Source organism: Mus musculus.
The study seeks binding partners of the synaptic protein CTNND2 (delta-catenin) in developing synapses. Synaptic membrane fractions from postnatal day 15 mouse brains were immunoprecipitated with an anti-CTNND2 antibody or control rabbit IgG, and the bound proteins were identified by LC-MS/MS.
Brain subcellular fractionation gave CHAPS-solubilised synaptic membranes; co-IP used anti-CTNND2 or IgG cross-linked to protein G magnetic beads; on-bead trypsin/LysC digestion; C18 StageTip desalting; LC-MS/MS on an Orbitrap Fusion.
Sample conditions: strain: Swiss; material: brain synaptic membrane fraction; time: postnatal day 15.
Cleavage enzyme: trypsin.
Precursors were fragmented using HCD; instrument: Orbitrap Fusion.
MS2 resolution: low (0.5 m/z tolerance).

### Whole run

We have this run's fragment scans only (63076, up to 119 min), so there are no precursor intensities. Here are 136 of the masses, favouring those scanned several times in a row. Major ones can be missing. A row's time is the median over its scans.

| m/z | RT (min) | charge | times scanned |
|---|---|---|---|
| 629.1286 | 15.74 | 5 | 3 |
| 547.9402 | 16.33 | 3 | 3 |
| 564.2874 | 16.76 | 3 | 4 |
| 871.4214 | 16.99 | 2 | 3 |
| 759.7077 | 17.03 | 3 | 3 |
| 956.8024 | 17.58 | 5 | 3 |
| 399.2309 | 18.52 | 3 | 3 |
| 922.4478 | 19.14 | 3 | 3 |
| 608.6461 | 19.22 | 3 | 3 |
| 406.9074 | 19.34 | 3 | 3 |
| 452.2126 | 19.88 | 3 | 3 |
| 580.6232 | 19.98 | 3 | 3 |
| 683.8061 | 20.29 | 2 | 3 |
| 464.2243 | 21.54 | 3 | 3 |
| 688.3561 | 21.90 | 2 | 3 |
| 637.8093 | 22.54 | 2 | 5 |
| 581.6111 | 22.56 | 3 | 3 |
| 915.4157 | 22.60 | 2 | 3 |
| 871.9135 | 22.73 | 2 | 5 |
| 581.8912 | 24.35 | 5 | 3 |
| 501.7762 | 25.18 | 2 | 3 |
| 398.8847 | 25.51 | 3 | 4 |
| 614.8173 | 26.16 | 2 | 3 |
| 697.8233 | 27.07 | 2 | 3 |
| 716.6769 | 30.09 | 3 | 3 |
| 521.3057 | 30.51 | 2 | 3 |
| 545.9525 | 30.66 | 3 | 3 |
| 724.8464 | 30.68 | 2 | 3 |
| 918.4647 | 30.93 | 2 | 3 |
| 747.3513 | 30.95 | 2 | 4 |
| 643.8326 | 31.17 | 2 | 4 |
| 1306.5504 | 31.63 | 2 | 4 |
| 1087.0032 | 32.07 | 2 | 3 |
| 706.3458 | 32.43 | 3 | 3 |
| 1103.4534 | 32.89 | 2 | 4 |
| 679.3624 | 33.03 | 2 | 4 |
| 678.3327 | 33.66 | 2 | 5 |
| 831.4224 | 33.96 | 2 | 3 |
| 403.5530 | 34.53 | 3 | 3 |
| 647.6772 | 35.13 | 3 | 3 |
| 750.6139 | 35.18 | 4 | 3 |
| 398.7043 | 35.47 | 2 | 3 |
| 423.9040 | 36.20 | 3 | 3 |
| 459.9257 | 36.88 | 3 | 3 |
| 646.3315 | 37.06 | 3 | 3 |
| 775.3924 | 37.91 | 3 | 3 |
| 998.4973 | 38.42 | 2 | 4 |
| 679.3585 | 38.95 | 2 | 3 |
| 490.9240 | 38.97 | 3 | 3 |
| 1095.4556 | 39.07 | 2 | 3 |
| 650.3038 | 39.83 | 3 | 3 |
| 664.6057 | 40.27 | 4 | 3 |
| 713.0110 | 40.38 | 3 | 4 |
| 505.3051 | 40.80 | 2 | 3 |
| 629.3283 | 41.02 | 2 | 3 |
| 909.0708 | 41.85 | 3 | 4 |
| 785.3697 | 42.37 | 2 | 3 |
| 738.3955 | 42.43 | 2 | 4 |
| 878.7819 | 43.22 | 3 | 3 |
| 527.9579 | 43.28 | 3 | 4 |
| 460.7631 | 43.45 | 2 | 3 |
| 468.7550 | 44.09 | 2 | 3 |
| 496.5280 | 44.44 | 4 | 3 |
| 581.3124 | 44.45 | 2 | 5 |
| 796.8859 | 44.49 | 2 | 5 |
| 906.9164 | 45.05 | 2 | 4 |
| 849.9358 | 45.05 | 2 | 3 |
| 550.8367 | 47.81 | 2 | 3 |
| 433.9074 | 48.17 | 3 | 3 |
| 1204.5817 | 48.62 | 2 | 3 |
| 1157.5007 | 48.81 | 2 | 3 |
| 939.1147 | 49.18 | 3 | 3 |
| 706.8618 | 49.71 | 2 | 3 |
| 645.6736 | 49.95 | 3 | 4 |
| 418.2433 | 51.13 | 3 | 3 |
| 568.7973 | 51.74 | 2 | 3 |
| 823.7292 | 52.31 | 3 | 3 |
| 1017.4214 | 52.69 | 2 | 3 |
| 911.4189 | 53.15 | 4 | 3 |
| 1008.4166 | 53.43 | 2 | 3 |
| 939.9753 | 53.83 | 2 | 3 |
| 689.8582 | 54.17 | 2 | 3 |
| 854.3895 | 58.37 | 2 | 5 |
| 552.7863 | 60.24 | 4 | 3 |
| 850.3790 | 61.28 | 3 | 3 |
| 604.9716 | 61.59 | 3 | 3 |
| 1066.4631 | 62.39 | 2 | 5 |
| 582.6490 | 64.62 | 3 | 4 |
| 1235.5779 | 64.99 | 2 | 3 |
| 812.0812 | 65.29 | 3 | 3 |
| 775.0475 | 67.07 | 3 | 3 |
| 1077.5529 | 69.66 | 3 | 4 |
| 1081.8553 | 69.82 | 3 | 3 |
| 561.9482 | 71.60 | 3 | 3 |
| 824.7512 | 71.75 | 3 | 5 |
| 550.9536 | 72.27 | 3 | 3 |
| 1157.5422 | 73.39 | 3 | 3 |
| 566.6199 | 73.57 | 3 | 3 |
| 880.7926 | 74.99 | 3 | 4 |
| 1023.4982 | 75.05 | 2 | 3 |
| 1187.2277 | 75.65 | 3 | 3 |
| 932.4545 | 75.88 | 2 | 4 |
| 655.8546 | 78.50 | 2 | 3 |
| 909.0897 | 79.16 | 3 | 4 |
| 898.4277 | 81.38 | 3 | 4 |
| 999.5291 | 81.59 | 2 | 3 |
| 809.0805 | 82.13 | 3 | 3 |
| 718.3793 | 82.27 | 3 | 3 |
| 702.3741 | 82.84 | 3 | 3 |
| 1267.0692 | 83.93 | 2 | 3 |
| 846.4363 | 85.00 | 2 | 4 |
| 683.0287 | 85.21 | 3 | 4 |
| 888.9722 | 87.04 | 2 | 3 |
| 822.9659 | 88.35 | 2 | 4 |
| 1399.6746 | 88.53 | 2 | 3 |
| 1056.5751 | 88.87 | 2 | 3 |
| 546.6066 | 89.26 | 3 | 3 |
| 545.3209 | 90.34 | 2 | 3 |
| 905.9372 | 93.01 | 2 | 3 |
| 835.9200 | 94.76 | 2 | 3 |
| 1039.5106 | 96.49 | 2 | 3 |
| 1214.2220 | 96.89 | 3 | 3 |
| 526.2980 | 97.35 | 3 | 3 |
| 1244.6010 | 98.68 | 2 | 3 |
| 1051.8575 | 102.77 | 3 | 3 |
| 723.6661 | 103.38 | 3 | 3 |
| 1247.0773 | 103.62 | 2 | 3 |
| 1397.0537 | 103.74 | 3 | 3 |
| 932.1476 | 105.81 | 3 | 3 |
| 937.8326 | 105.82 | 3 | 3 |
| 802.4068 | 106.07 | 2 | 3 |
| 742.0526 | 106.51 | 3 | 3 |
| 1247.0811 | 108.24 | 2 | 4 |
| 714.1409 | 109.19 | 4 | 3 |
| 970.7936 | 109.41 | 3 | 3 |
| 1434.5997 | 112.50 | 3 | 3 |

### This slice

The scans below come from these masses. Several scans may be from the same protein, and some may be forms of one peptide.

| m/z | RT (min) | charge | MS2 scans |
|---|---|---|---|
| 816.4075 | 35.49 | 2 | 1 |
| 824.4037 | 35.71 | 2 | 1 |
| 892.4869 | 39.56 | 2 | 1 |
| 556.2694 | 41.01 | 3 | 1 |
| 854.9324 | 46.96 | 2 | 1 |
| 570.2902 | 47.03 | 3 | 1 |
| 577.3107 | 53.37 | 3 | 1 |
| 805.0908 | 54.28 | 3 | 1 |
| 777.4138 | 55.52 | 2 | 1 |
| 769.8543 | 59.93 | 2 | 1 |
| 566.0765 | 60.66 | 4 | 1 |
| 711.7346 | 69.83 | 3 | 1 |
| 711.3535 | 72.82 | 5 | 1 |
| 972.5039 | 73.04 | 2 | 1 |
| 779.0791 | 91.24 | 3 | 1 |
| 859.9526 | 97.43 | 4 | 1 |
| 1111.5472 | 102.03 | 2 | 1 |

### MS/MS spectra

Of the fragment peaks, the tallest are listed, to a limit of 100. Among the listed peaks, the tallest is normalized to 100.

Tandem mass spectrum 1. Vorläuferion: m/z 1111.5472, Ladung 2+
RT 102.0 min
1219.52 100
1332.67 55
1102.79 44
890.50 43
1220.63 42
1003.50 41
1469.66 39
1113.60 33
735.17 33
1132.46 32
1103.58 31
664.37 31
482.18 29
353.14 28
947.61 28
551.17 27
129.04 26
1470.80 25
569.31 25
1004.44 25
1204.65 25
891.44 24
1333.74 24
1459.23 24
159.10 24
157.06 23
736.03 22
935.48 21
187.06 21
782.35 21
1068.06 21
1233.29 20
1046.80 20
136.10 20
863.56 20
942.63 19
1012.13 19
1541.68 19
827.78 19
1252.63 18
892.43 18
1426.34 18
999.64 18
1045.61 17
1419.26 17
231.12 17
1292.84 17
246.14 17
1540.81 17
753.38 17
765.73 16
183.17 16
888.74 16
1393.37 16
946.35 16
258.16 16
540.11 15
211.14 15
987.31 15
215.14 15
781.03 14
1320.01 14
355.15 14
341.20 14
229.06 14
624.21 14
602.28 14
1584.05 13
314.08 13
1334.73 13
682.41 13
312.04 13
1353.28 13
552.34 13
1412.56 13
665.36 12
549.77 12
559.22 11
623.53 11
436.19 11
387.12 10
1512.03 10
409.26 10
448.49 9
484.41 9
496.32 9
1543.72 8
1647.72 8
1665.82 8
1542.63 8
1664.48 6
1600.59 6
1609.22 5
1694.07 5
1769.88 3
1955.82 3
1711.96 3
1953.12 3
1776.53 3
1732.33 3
Suggested sequence: [Gln->pyro-Glu]-QLQESLAHLSSVEEELAEAR
Probability correct: 99%
Peak labels:
y_1-H2O: 157.06
y_2-NH3: 229.06
y_2: 246.14
b_3: 353.14
b_4: 482.18
b_5-H2O: 551.17
b_5-H2O 13C: 552.34
y_5: 559.22
b_5: 569.31
b_6-H2O: 664.37
b_6: 682.41
y_13^2: 735.17
b_7: 753.38
b_8: 890.50
b_8 13C: 891.44
y_17^2: 935.48
y_8: 946.35
y_18^2: 999.64
b_9: 1003.50
b_9 13C: 1004.44
y_9: 1045.61
prec-H2O^2: 1102.79
y_10: 1132.46
y_11: 1219.52
y_11 13C: 1220.63
y_12: 1332.67
y_12 13C: 1333.74
y_13: 1469.66
y_13 13C: 1470.80
y_14: 1540.81
y_14 13C: 1541.68

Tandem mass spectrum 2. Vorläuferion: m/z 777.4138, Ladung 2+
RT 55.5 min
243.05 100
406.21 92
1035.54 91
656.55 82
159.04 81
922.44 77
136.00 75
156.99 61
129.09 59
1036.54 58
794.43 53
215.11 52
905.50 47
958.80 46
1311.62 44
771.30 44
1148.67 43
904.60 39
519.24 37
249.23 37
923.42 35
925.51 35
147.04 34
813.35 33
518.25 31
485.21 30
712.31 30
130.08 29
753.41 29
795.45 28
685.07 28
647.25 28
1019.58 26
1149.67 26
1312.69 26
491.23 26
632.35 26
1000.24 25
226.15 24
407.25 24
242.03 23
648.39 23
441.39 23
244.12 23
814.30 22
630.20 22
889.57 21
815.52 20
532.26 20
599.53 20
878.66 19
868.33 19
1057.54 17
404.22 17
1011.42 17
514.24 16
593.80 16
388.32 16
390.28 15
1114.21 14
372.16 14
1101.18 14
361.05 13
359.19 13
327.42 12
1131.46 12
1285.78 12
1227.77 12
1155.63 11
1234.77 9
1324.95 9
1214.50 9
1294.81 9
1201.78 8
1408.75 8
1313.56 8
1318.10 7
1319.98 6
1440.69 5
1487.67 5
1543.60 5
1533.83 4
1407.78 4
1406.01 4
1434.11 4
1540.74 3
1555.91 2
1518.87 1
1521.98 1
Suggested sequence: LEYLLQFDQKEK
Probability correct: 99%
Peak labels:
y_1-H2O: 129.09
Imm-Y: 136.00
y_1: 147.04
a_2: 215.11
b_2: 243.05
y_3: 404.22
b_3: 406.21
b_3 13C: 407.25
a_4: 491.23
y_4-H2O: 514.24
y_8^2: 518.25
b_4: 519.24
y_4: 532.26
y_5-NH3: 630.20
b_5: 632.35
y_5: 647.25
y_10^2: 656.55
y_6: 794.43
y_6 13C: 795.45
y_7: 922.44
y_7 13C: 923.42
y_8: 1035.54
y_8 13C: 1036.54
y_9: 1148.67
y_9 13C: 1149.67
y_10: 1311.62
y_10 13C: 1312.69
b_11: 1407.78
y_11: 1440.69

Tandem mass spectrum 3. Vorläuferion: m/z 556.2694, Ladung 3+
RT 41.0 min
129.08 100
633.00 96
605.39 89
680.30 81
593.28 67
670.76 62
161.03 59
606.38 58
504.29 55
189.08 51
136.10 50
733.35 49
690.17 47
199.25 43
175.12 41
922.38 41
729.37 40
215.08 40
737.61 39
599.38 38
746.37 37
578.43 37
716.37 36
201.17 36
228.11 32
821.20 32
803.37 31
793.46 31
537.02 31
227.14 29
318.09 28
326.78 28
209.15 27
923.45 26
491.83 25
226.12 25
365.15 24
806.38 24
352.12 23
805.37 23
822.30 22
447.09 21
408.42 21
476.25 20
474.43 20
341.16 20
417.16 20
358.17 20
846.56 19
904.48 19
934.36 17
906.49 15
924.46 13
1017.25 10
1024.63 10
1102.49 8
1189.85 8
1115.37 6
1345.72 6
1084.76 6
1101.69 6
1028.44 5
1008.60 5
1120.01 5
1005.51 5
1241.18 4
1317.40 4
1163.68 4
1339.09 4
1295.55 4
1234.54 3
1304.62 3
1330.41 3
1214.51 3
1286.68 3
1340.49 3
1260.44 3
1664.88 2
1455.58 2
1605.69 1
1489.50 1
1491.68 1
Suggested sequence: KDEESTMLQTSLER
Probability correct: 99%
Peak labels:
y_1: 175.12
y_3^2: 209.15
b_2-H2O: 226.12
b_2-NH3: 227.14
y_3: 417.16
y_4: 504.29
y_5: 605.39
b_6: 690.17
y_6-NH3: 716.37
y_6: 733.35
b_7-H2O: 803.37
b_7: 821.20
b_7 13C: 822.30
y_7: 846.56
b_8: 934.36
b_10: 1163.68
b_12-H2O: 1345.72

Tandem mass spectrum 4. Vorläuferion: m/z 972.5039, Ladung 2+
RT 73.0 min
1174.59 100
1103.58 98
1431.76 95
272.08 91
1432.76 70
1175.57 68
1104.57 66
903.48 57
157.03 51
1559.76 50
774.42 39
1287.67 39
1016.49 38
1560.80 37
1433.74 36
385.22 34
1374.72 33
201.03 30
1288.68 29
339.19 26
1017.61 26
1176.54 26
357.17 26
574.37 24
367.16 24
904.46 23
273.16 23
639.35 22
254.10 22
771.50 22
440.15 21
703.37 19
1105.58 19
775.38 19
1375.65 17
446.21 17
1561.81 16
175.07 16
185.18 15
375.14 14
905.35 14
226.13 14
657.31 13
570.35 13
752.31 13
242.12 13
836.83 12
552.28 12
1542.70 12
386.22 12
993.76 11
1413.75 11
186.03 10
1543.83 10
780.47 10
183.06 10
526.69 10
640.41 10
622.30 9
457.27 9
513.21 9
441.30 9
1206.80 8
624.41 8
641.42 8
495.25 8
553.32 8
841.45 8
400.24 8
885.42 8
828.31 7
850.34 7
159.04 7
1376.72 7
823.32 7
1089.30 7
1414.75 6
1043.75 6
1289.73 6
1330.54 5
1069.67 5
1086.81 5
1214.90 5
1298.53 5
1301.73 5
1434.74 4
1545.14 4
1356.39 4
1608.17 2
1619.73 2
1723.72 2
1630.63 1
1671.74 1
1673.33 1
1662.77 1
Suggested sequence: EAAIQGSLASLEAEQASIR
Probability correct: 99%
Peak labels:
y_1-H2O: 157.03
y_1: 175.07
b_2-H2O: 183.06
b_2: 201.03
b_3-H2O: 254.10
b_3: 272.08
a_4: 357.17
b_4-H2O: 367.16
y_3: 375.14
b_4: 385.22
b_4 13C: 386.22
y_4: 446.21
b_5-H2O: 495.25
b_5: 513.21
b_6-H2O: 552.28
b_6: 570.35
y_5: 574.37
b_7-H2O: 639.35
b_7-H2O 13C: 640.41
b_7: 657.31
y_6: 703.37
b_8-H2O: 752.31
y_15-H2O^2: 771.50
y_7: 774.42
y_7 13C: 775.38
y_15^2: 780.47
b_9-H2O: 823.32
b_9: 841.45
y_8-H2O: 885.42
y_8: 903.48
y_8 13C: 904.46
y_9: 1016.49
y_9 13C: 1017.61
y_10: 1103.58
y_10 13C: 1104.57
y_11: 1174.59
y_11 13C: 1175.57
y_12: 1287.67
y_12 13C: 1288.68
y_13: 1374.72
y_13 13C: 1375.65
y_14-H2O: 1413.75
y_14: 1431.76
y_14 13C: 1432.76
y_15-NH3: 1542.70
y_15-NH3 13C: 1543.83
y_15: 1559.76
y_15 13C: 1560.80

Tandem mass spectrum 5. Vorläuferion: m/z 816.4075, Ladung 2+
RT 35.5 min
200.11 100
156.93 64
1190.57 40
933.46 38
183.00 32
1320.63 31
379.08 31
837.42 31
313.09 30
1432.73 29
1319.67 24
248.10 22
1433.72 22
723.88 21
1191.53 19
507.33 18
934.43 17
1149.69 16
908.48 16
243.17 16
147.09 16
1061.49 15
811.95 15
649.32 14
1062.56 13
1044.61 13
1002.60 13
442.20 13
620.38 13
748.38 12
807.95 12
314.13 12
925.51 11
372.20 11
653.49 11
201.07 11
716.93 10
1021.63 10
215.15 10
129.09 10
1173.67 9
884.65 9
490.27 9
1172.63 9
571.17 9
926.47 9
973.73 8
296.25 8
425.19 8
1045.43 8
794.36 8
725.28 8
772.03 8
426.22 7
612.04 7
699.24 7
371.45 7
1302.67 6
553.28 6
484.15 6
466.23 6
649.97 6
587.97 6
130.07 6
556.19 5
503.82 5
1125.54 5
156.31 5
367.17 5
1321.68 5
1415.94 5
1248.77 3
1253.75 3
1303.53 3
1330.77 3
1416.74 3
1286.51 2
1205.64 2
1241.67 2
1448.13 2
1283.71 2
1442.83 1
Suggested sequence: AQLEEQGQQLQMTK
Probability correct: 99%
Peak labels:
y_1-H2O: 129.09
y_1: 147.09
b_2-NH3: 183.00
b_2: 200.11
y_2: 248.10
b_3-NH3: 296.25
b_3: 313.09
y_3: 379.08
b_4-NH3: 425.19
b_4: 442.20
y_4-NH3: 490.27
y_4: 507.33
b_5-H2O: 553.28
b_5: 571.17
y_5: 620.38
b_6: 699.24
y_12^2: 716.93
y_6: 748.38
y_13-H2O^2: 772.03
y_8: 933.46
y_8 13C: 934.43
y_9: 1061.49
y_9 13C: 1062.56
b_10: 1125.54
y_10-H2O: 1172.63
y_10: 1190.57
y_10 13C: 1191.53
b_11: 1253.75
y_11-NH3: 1302.67
y_11-NH3 13C: 1303.53
y_11: 1319.67
y_12: 1432.73
y_12 13C: 1433.72

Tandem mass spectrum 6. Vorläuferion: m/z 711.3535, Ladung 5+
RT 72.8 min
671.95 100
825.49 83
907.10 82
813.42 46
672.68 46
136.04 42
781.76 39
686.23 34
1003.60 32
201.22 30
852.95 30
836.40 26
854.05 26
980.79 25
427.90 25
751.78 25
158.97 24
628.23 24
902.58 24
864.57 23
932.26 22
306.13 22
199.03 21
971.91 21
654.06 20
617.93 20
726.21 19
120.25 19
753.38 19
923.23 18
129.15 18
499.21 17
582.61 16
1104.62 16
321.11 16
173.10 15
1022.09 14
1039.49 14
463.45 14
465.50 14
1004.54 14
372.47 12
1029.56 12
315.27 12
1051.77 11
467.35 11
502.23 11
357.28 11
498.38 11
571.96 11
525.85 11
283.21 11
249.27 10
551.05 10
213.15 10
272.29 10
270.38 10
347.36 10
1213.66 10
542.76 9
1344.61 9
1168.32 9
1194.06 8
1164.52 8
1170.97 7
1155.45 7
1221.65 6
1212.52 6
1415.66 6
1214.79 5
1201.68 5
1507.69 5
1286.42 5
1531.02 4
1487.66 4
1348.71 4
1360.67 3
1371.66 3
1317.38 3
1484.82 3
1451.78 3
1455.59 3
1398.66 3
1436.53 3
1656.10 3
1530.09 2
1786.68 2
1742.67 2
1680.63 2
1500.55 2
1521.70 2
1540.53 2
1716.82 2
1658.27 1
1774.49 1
Suggested sequence: IIRDLQDAATELSHEFKEGGEPITDDSTSLHK
Probability correct: 98%
Peak labels:
Imm-F: 120.25
y_1-H2O: 129.15
b_7^2: 427.90
b_8^2: 463.45
y_4-NH3: 467.35
b_4: 498.38
b_9^2: 499.21
y_12^2: 671.95
y_6: 672.68
b_22^3: 813.42
y_8: 902.58
b_25^3: 923.23
y_9: 1003.60
y_9 13C: 1004.54
y_21^2: 1164.52
b_21^2: 1170.97
y_11: 1213.66
y_11 13C: 1214.79
b_24-H2O^2: 1317.38
b_27^2: 1484.82

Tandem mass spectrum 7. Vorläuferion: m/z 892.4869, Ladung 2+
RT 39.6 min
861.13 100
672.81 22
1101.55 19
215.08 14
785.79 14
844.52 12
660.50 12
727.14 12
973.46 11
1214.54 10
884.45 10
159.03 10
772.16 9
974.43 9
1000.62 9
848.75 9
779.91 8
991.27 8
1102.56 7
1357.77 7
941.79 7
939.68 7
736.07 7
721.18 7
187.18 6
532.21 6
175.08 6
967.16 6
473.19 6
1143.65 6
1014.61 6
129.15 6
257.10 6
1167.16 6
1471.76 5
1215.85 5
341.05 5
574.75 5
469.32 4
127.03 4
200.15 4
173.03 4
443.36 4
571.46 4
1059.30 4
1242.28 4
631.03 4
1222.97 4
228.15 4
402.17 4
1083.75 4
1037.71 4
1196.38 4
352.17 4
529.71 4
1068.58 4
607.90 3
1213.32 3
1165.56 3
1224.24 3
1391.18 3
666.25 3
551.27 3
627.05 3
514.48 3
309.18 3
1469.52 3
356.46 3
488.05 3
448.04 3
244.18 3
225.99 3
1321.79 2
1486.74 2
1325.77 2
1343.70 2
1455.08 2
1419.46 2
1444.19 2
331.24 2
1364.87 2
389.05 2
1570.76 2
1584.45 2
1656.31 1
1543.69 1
Suggested sequence: TLVQQLKEQNEALNR
Probability correct: 98%
Peak labels:
y_1: 175.08
a_2: 187.18
b_2: 215.08
y_3: 402.17
y_4: 473.19
y_9^2: 551.27
y_10^2: 607.90
y_12-H2O^2: 727.14
y_13^2: 785.79
y_7: 844.52
prec-NH3^2: 884.45
y_8: 973.46
b_9: 1068.58
y_9: 1101.55
y_9 13C: 1102.56
b_10-NH3: 1165.56
y_10: 1214.54

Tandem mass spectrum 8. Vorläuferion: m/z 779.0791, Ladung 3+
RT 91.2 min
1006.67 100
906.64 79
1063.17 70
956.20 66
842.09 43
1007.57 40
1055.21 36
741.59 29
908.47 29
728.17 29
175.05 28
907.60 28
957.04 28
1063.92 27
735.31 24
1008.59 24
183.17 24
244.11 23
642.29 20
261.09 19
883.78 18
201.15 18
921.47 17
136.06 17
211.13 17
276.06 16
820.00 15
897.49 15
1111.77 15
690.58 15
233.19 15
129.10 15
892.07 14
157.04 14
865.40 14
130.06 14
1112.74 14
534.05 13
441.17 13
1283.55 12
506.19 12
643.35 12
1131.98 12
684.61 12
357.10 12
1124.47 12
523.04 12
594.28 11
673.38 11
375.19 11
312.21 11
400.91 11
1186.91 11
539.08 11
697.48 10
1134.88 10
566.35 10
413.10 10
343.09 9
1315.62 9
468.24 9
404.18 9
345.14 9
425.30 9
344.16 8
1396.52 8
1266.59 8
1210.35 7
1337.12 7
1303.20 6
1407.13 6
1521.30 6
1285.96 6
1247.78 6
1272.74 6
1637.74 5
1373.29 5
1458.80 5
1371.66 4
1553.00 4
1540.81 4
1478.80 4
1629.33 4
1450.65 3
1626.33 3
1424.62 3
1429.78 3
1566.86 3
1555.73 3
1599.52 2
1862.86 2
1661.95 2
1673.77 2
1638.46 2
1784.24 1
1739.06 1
Suggested sequence: LPLTVEEVASFGEGSRELFVR
Probability correct: 99%
Peak labels:
y_1-H2O: 157.04
y_1: 175.05
a_2: 183.17
b_2: 211.13
y_3-NH3: 404.18
b_4: 425.30
y_10-H2O^2: 566.35
b_11^2: 594.28
y_13^2: 728.17
y_20^3: 741.59
y_15^2: 842.09
y_16-H2O^2: 897.49
y_7 or y_16^2: 906.64
y_17^2: 956.20
y_18^2: 1006.67
y_19^2: 1063.17
y_20^2: 1111.77
b_14: 1429.78

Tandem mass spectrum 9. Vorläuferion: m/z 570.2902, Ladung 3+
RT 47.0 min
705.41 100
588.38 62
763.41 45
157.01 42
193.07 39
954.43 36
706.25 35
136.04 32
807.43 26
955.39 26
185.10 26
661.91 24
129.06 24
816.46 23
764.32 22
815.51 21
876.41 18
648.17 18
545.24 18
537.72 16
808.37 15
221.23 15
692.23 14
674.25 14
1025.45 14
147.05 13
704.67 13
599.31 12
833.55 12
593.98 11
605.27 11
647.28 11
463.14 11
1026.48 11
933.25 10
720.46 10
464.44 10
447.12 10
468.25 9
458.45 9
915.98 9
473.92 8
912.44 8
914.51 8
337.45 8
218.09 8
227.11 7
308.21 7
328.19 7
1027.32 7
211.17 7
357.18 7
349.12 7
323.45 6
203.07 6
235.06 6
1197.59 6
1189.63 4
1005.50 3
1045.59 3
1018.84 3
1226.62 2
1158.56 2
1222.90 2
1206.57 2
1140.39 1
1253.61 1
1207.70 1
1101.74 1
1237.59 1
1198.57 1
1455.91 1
Suggested sequence: KEYSPSALQLENMAK
Probability correct: 99%
Peak labels:
y_1-H2O: 129.06
Imm-Y: 136.04
y_1: 147.05
b_3^2: 211.17
y_2: 218.09
y_3: 349.12
y_4: 463.14
y_8^2: 473.92
b_5-NH3: 588.38
b_5: 605.27
b_6-H2O: 674.25
b_6: 692.23
y_6: 705.41
y_6 13C: 706.25
b_7: 763.41
b_7 13C: 764.32
y_7-NH3: 816.46
y_7: 833.55
b_8: 876.41

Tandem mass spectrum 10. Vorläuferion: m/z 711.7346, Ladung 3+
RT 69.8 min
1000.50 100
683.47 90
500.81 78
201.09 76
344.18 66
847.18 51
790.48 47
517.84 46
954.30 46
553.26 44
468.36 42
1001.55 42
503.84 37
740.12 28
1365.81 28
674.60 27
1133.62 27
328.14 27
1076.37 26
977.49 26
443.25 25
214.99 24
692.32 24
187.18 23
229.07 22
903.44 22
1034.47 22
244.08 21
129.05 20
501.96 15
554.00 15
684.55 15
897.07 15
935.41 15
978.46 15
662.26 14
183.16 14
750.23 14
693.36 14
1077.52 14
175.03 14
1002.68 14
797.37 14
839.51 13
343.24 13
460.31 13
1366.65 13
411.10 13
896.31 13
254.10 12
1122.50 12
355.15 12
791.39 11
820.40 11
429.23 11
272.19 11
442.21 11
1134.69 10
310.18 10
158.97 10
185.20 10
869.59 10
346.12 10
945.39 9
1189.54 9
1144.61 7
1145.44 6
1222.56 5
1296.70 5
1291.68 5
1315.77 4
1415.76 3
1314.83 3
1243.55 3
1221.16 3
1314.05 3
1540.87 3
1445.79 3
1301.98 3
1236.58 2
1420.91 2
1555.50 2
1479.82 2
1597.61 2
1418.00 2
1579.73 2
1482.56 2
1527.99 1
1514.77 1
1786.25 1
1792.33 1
Suggested sequence: ASLAHLVKDVVPLQEELSGK
Probability correct: 98%
Peak labels:
y_1-H2O: 129.05
b_2: 158.97
a_3: 244.08
b_3-H2O: 254.10
b_3: 272.19
b_4: 343.24
b_12^3 or b_8^2: 411.10
b_9^2: 468.36
y_9^2: 500.81
b_10^2: 517.84
y_6: 662.26
b_7: 692.32
b_7 13C: 693.36
y_7: 790.48
y_7 13C: 791.39
b_8: 820.40
y_16^2: 896.31
y_8: 903.44
b_9: 935.41
y_9: 1000.50
y_9 13C: 1001.55
b_10: 1034.47
b_11: 1133.62
b_11 13C: 1134.69
y_12-NH3: 1296.70
a_13: 1315.77
y_14: 1540.87

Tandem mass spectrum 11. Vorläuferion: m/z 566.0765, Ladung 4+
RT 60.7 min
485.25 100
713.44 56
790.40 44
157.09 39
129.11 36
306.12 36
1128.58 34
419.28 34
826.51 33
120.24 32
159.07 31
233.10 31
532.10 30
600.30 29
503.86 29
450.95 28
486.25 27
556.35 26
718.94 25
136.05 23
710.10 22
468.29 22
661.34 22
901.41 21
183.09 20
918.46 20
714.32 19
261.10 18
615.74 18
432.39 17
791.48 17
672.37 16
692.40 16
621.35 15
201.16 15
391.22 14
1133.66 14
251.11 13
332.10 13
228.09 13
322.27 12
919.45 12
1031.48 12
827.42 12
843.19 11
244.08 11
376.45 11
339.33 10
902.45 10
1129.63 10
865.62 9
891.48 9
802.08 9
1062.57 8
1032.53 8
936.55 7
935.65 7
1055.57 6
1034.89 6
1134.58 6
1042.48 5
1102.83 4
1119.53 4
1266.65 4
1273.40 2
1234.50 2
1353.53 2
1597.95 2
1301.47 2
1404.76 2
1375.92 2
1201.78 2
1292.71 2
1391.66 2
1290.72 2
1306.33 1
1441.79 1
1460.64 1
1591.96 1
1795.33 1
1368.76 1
Compared with scan 10, the neutral mass is about 128.09 Da heavier. Shared peaks include that scan's b_2, b_7, b_9, b_9^2 and b_11. Shifted by that mass: scan 10's y_6 to 790.40 (y_7 here), y_7 to 918.46 (y_8 here), y_8 to 1031.48 (y_9 here), y_9 to 1128.58 (y_10 here).
Suggested sequence: ASLAHLVKDVVPLQEELSGKK
Probability correct: 99%
Peak labels:
y_1-H2O: 129.11
b_2: 159.07
a_3: 244.08
y_3: 332.10
y_4: 419.28
b_9^2: 468.29
b_12^2: 615.74
y_6: 661.34
b_13^2: 672.37
b_7: 692.40
y_7: 790.40
y_7 13C: 791.48
b_16^2: 865.62
y_16^2: 891.48
y_8-NH3: 901.41
y_8-NH3 13C: 902.45
y_8: 918.46
y_8 13C: 919.45
b_9: 935.65
y_9: 1031.48
y_9 13C: 1032.53
y_10: 1128.58
y_10 13C: 1129.63
b_11: 1133.66
b_11 13C: 1134.58
y_13: 1441.79

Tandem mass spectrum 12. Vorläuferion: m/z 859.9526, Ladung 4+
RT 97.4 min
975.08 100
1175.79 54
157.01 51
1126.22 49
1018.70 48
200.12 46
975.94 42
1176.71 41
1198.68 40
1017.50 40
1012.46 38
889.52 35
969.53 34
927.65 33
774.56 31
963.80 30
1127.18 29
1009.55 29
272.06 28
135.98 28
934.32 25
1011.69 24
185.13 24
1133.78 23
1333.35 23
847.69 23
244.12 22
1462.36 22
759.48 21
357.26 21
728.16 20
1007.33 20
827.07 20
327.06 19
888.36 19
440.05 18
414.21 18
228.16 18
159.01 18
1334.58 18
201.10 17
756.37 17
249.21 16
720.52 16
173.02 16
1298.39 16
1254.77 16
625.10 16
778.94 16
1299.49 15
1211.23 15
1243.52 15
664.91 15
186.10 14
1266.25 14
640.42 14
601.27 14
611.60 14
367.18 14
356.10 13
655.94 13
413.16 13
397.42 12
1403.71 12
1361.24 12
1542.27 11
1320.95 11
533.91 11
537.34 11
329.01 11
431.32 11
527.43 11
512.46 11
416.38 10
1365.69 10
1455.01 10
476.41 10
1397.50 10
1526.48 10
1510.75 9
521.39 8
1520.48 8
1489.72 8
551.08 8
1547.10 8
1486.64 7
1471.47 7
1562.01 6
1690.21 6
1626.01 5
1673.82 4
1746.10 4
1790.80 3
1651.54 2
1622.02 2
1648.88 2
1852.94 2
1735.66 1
Suggested sequence: EAAIQGSLASLEAEQASIRHLGNQMEASLLAVK selected as M+1
Probability correct: 35%
Lower-ranked matches: something unlisted (65%)
Peak labels:
a_2: 173.02
y_2-H2O: 228.16
a_3: 244.12
b_3: 272.06
a_4: 357.26
b_4-H2O: 367.18
y_21^3 or y_14^2: 756.37
y_25^3: 889.52
y_26^3: 927.65
y_17^2: 934.32
b_19^2: 963.80
y_18^2: 969.53
y_21^2: 1133.78
y_23^2: 1254.77
y_24^2: 1298.39
b_27^2: 1403.71
y_28^2: 1462.36
y_14: 1510.75
y_29^2: 1526.48
y_15-H2O: 1648.88

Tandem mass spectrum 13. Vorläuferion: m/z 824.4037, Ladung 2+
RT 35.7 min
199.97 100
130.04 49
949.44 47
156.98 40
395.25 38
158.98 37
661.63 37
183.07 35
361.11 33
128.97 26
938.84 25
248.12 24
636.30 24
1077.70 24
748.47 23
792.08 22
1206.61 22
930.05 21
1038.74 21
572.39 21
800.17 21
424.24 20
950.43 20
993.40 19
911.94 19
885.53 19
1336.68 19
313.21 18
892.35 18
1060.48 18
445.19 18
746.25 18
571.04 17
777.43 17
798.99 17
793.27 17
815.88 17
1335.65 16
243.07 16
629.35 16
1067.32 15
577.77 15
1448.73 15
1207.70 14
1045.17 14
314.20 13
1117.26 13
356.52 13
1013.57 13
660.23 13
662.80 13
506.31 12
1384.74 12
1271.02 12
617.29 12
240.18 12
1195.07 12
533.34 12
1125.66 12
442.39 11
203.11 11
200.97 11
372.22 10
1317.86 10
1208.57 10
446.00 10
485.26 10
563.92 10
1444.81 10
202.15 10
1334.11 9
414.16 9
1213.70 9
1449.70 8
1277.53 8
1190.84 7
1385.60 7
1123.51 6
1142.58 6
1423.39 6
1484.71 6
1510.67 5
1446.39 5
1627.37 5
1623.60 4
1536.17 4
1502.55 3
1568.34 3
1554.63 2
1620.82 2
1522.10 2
Against scan 5, this peptide measures about 15.99 Da heavier. Shared peaks include that scan's b_2, b_3, b_4, b_5, b_10 and y_2. Moved by the same mass: that scan's y_3 to 395.25, y_5 to 636.30, y_8 to 949.44, y_9 to 1077.70, y_10 to 1206.61.
Suggested sequence: AQLEEQGQQLQM[Oxidation]TK
Probability correct: 99%
Peak labels:
y_1-H2O: 128.97
y_1-NH3: 130.04
b_2-NH3: 183.07
b_2: 199.97
y_2: 248.12
b_3: 313.21
y_3: 395.25
a_4: 414.16
b_4-H2O: 424.24
b_4: 442.39
b_5: 571.04
y_5: 636.30
y_6-H2O: 746.25
y_7: 892.35
y_8: 949.44
y_8 13C: 950.43
y_9-NH3: 1060.48
y_9: 1077.70
b_10: 1125.66
y_10: 1206.61
y_10 13C: 1207.70
y_11: 1335.65
y_12: 1448.73
y_12 13C: 1449.70
b_13-NH3: 1484.71

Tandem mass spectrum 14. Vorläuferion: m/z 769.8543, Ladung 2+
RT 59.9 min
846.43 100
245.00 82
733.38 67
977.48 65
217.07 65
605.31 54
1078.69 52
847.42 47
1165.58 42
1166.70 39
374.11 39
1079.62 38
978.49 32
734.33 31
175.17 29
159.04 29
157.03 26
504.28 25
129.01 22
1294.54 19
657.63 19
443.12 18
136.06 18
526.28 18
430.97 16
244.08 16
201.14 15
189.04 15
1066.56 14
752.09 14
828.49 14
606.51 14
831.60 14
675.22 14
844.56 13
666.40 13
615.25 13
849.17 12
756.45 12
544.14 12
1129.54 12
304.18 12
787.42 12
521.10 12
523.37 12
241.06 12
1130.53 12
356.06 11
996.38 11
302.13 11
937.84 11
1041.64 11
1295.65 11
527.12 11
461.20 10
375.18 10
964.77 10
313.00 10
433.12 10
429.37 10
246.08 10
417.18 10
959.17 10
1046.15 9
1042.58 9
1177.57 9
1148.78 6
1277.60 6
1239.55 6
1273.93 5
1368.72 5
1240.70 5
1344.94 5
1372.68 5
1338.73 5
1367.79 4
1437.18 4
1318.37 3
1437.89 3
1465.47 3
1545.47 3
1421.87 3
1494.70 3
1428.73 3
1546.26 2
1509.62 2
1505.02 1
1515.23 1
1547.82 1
Relative to scan 3, the neutral mass is about 128.09 Da lighter. Recurring here: that scan's y_1, y_3, y_4, y_5, y_6 and y_7.
Suggested sequence: DEESTMLQTSLER
Probability correct: 99%
Peak labels:
y_1-H2O: 157.03
y_1: 175.17
a_2: 217.07
b_2: 245.00
y_2: 304.18
b_3-H2O: 356.06
b_3: 374.11
b_3 13C: 375.18
y_3: 417.18
a_4: 433.12
b_4-H2O: 443.12
b_4: 461.20
y_4: 504.28
b_5-H2O: 544.14
y_5: 605.31
b_6-H2O: 675.22
y_6: 733.38
y_6 13C: 734.33
y_7-H2O: 828.49
y_7: 846.43
y_7 13C: 847.42
y_8: 977.48
y_8 13C: 978.49
y_9: 1078.69
y_9 13C: 1079.62
y_10: 1165.58
y_11-NH3: 1277.60
y_11: 1294.54
y_11 13C: 1295.65

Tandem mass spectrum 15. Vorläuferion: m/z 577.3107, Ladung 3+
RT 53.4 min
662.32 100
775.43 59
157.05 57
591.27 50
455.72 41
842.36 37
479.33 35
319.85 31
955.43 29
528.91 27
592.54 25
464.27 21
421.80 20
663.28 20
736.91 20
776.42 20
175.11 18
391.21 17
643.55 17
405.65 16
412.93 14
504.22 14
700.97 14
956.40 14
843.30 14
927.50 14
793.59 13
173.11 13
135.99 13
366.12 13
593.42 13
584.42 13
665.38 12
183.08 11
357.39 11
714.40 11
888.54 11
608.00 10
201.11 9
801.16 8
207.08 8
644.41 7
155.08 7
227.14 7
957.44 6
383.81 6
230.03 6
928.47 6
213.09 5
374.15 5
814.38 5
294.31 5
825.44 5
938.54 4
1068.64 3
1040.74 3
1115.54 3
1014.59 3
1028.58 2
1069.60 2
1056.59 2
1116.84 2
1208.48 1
Suggested sequence: GSLGRENQLLASLSER
Probability correct: 99%
Peak labels:
y_1-H2O: 157.05
y_1: 175.11
a_3: 230.03
y_3-NH3: 374.15
y_3: 391.21
b_8^2: 421.80
y_4: 504.22
y_5: 591.27
y_6: 662.32
y_6 13C: 663.28
y_13^2: 736.91
y_7: 775.43
y_7 13C: 776.42
y_14^2: 793.59
b_8-NH3: 825.44
b_8: 842.36
b_8 13C: 843.30
y_8: 888.54
b_9-NH3: 938.54
b_9: 955.43
b_9 13C: 956.40
b_10: 1068.64
b_10 13C: 1069.60

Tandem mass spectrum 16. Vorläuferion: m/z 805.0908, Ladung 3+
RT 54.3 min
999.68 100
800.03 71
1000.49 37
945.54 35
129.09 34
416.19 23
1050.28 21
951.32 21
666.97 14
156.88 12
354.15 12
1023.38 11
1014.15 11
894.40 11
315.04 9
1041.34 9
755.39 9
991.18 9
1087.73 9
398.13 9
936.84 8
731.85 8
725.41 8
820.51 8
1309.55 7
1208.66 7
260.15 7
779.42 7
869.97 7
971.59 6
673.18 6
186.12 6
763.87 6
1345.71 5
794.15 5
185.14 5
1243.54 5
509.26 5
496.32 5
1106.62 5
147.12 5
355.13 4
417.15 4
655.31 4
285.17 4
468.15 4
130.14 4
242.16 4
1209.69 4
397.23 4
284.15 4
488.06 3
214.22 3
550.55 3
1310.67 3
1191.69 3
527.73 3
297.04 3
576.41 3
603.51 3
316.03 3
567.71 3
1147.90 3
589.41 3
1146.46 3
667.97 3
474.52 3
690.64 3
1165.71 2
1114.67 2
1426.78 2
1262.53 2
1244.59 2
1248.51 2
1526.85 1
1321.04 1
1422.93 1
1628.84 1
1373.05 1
Suggested sequence: GEKTPPDTELHQEPVPADLVLK
Probability correct: 99%
Peak labels:
y_1-H2O: 129.09
y_1: 147.12
y_2-H2O: 242.16
y_2: 260.15
b_3: 315.04
b_7-H2O^2: 354.15
b_4-H2O: 398.13
b_4: 416.19
b_4 13C: 417.15
b_11^2: 603.51
y_18^3 or b_12^2: 666.97
b_7: 725.41
b_13^2: 731.85
y_7: 755.39
y_17^2 or y_9: 951.32
b_18^2: 971.59
y_18^2: 999.68
y_19-H2O^2 or y_19-NH3^2: 1041.34
y_19^2: 1050.28
y_11: 1208.66
y_11 13C: 1209.69
y_12: 1345.71

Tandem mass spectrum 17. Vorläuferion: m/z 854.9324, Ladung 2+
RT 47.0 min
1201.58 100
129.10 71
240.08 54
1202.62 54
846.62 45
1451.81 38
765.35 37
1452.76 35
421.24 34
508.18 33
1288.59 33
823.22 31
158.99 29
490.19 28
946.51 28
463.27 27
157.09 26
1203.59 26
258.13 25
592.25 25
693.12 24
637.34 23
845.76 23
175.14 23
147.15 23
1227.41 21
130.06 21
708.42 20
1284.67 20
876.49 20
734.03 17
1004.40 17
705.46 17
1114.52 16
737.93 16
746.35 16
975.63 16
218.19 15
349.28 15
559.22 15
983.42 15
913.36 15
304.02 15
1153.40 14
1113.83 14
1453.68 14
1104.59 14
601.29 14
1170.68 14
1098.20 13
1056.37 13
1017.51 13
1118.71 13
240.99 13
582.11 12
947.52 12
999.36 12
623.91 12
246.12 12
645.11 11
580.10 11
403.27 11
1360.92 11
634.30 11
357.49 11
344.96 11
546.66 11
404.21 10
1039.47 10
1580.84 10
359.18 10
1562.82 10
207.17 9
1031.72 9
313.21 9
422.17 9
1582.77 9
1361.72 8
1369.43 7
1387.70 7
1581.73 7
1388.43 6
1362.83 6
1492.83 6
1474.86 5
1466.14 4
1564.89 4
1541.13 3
The same neutral mass as scan 9, at another charge and at about the same time. Recurring here: scan 9's b_8, y_1, y_2, y_3, y_4 and y_6.
Suggested sequence: KEYSPSALQLENMAK
Probability correct: 99%
Peak labels:
y_1-H2O: 129.10
y_1: 147.15
y_2: 218.19
b_2-H2O: 240.08
b_2: 258.13
y_3: 349.28
b_3-H2O: 403.27
b_3: 421.24
b_3 13C: 422.17
y_4: 463.27
b_4-H2O: 490.19
b_4: 508.18
y_5: 592.25
y_11^2: 601.29
y_12^2: 645.11
y_6: 705.46
b_7-NH3 or b_13^2: 746.35
b_8: 876.49
y_8: 946.51
y_8 13C: 947.52
b_9: 1004.40
y_9: 1017.51
y_10: 1104.59
y_11: 1201.58
y_11 13C: 1202.62
y_12: 1288.59
y_13: 1451.81
y_13 13C: 1452.76
b_13-NH3: 1474.86
b_14: 1562.82
y_14: 1580.84
y_14 13C: 1581.73

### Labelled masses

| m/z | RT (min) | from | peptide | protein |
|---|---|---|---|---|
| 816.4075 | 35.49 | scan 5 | AQLEEQGQQLQMTK | Fyco1 |
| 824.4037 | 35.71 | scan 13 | AQLEEQGQQLQM[Oxidation]TK | Fyco1 |
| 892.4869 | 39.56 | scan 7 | TLVQQLKEQNEALNR | Fyco1 |
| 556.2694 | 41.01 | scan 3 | KDEESTMLQTSLER | Fyco1 |
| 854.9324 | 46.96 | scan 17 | KEYSPSALQLENMAK | Fyco1 |
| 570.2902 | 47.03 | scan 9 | KEYSPSALQLENMAK | Fyco1 |
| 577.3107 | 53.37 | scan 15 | GSLGRENQLLASLSER | Fyco1 |
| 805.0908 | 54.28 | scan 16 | GEKTPPDTELHQEPVPADLVLK | Fyco1 |
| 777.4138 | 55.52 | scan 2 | LEYLLQFDQKEK | Fyco1 |
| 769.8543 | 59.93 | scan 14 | DEESTMLQTSLER | Fyco1 |
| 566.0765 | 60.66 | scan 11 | ASLAHLVKDVVPLQEELSGKK | Fyco1 |
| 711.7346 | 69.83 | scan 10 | ASLAHLVKDVVPLQEELSGK | Fyco1 |
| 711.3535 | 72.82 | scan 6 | IIRDLQDAATELSHEFKEGGEPITDDSTSLHK | Fyco1 |
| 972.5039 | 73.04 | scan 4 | EAAIQGSLASLEAEQASIR | Fyco1 |
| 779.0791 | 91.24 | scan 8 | LPLTVEEVASFGEGSRELFVR | Fyco1 |
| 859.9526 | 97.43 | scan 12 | EAAIQGSLASLEAEQASIRHLGNQMEASLLAVK selected as M+1 (only a guess) | Fyco1, if the peptide is right |
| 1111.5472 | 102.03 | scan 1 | [Gln->pyro-Glu]-QLQESLAHLSSVEEELAEAR | Fyco1 |

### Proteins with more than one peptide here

- Scans 1, 2, 3, 4, 5, 6, 7, 8, 9, 10, 11, 13, 14, 15, 16 and 17: 14 peptides of FYVE and coiled-coil domain-containing protein 1 (Fyco1, Q8VDC1). These scans cover residues 13-44, 49-60, 326-340, 347-362, 369-390, 434-454, 463-482, 617-635, 784-798, 989-1002, 1036-1049 and 1309-1329 of its 1437 residues. Scan 12 may belong here too.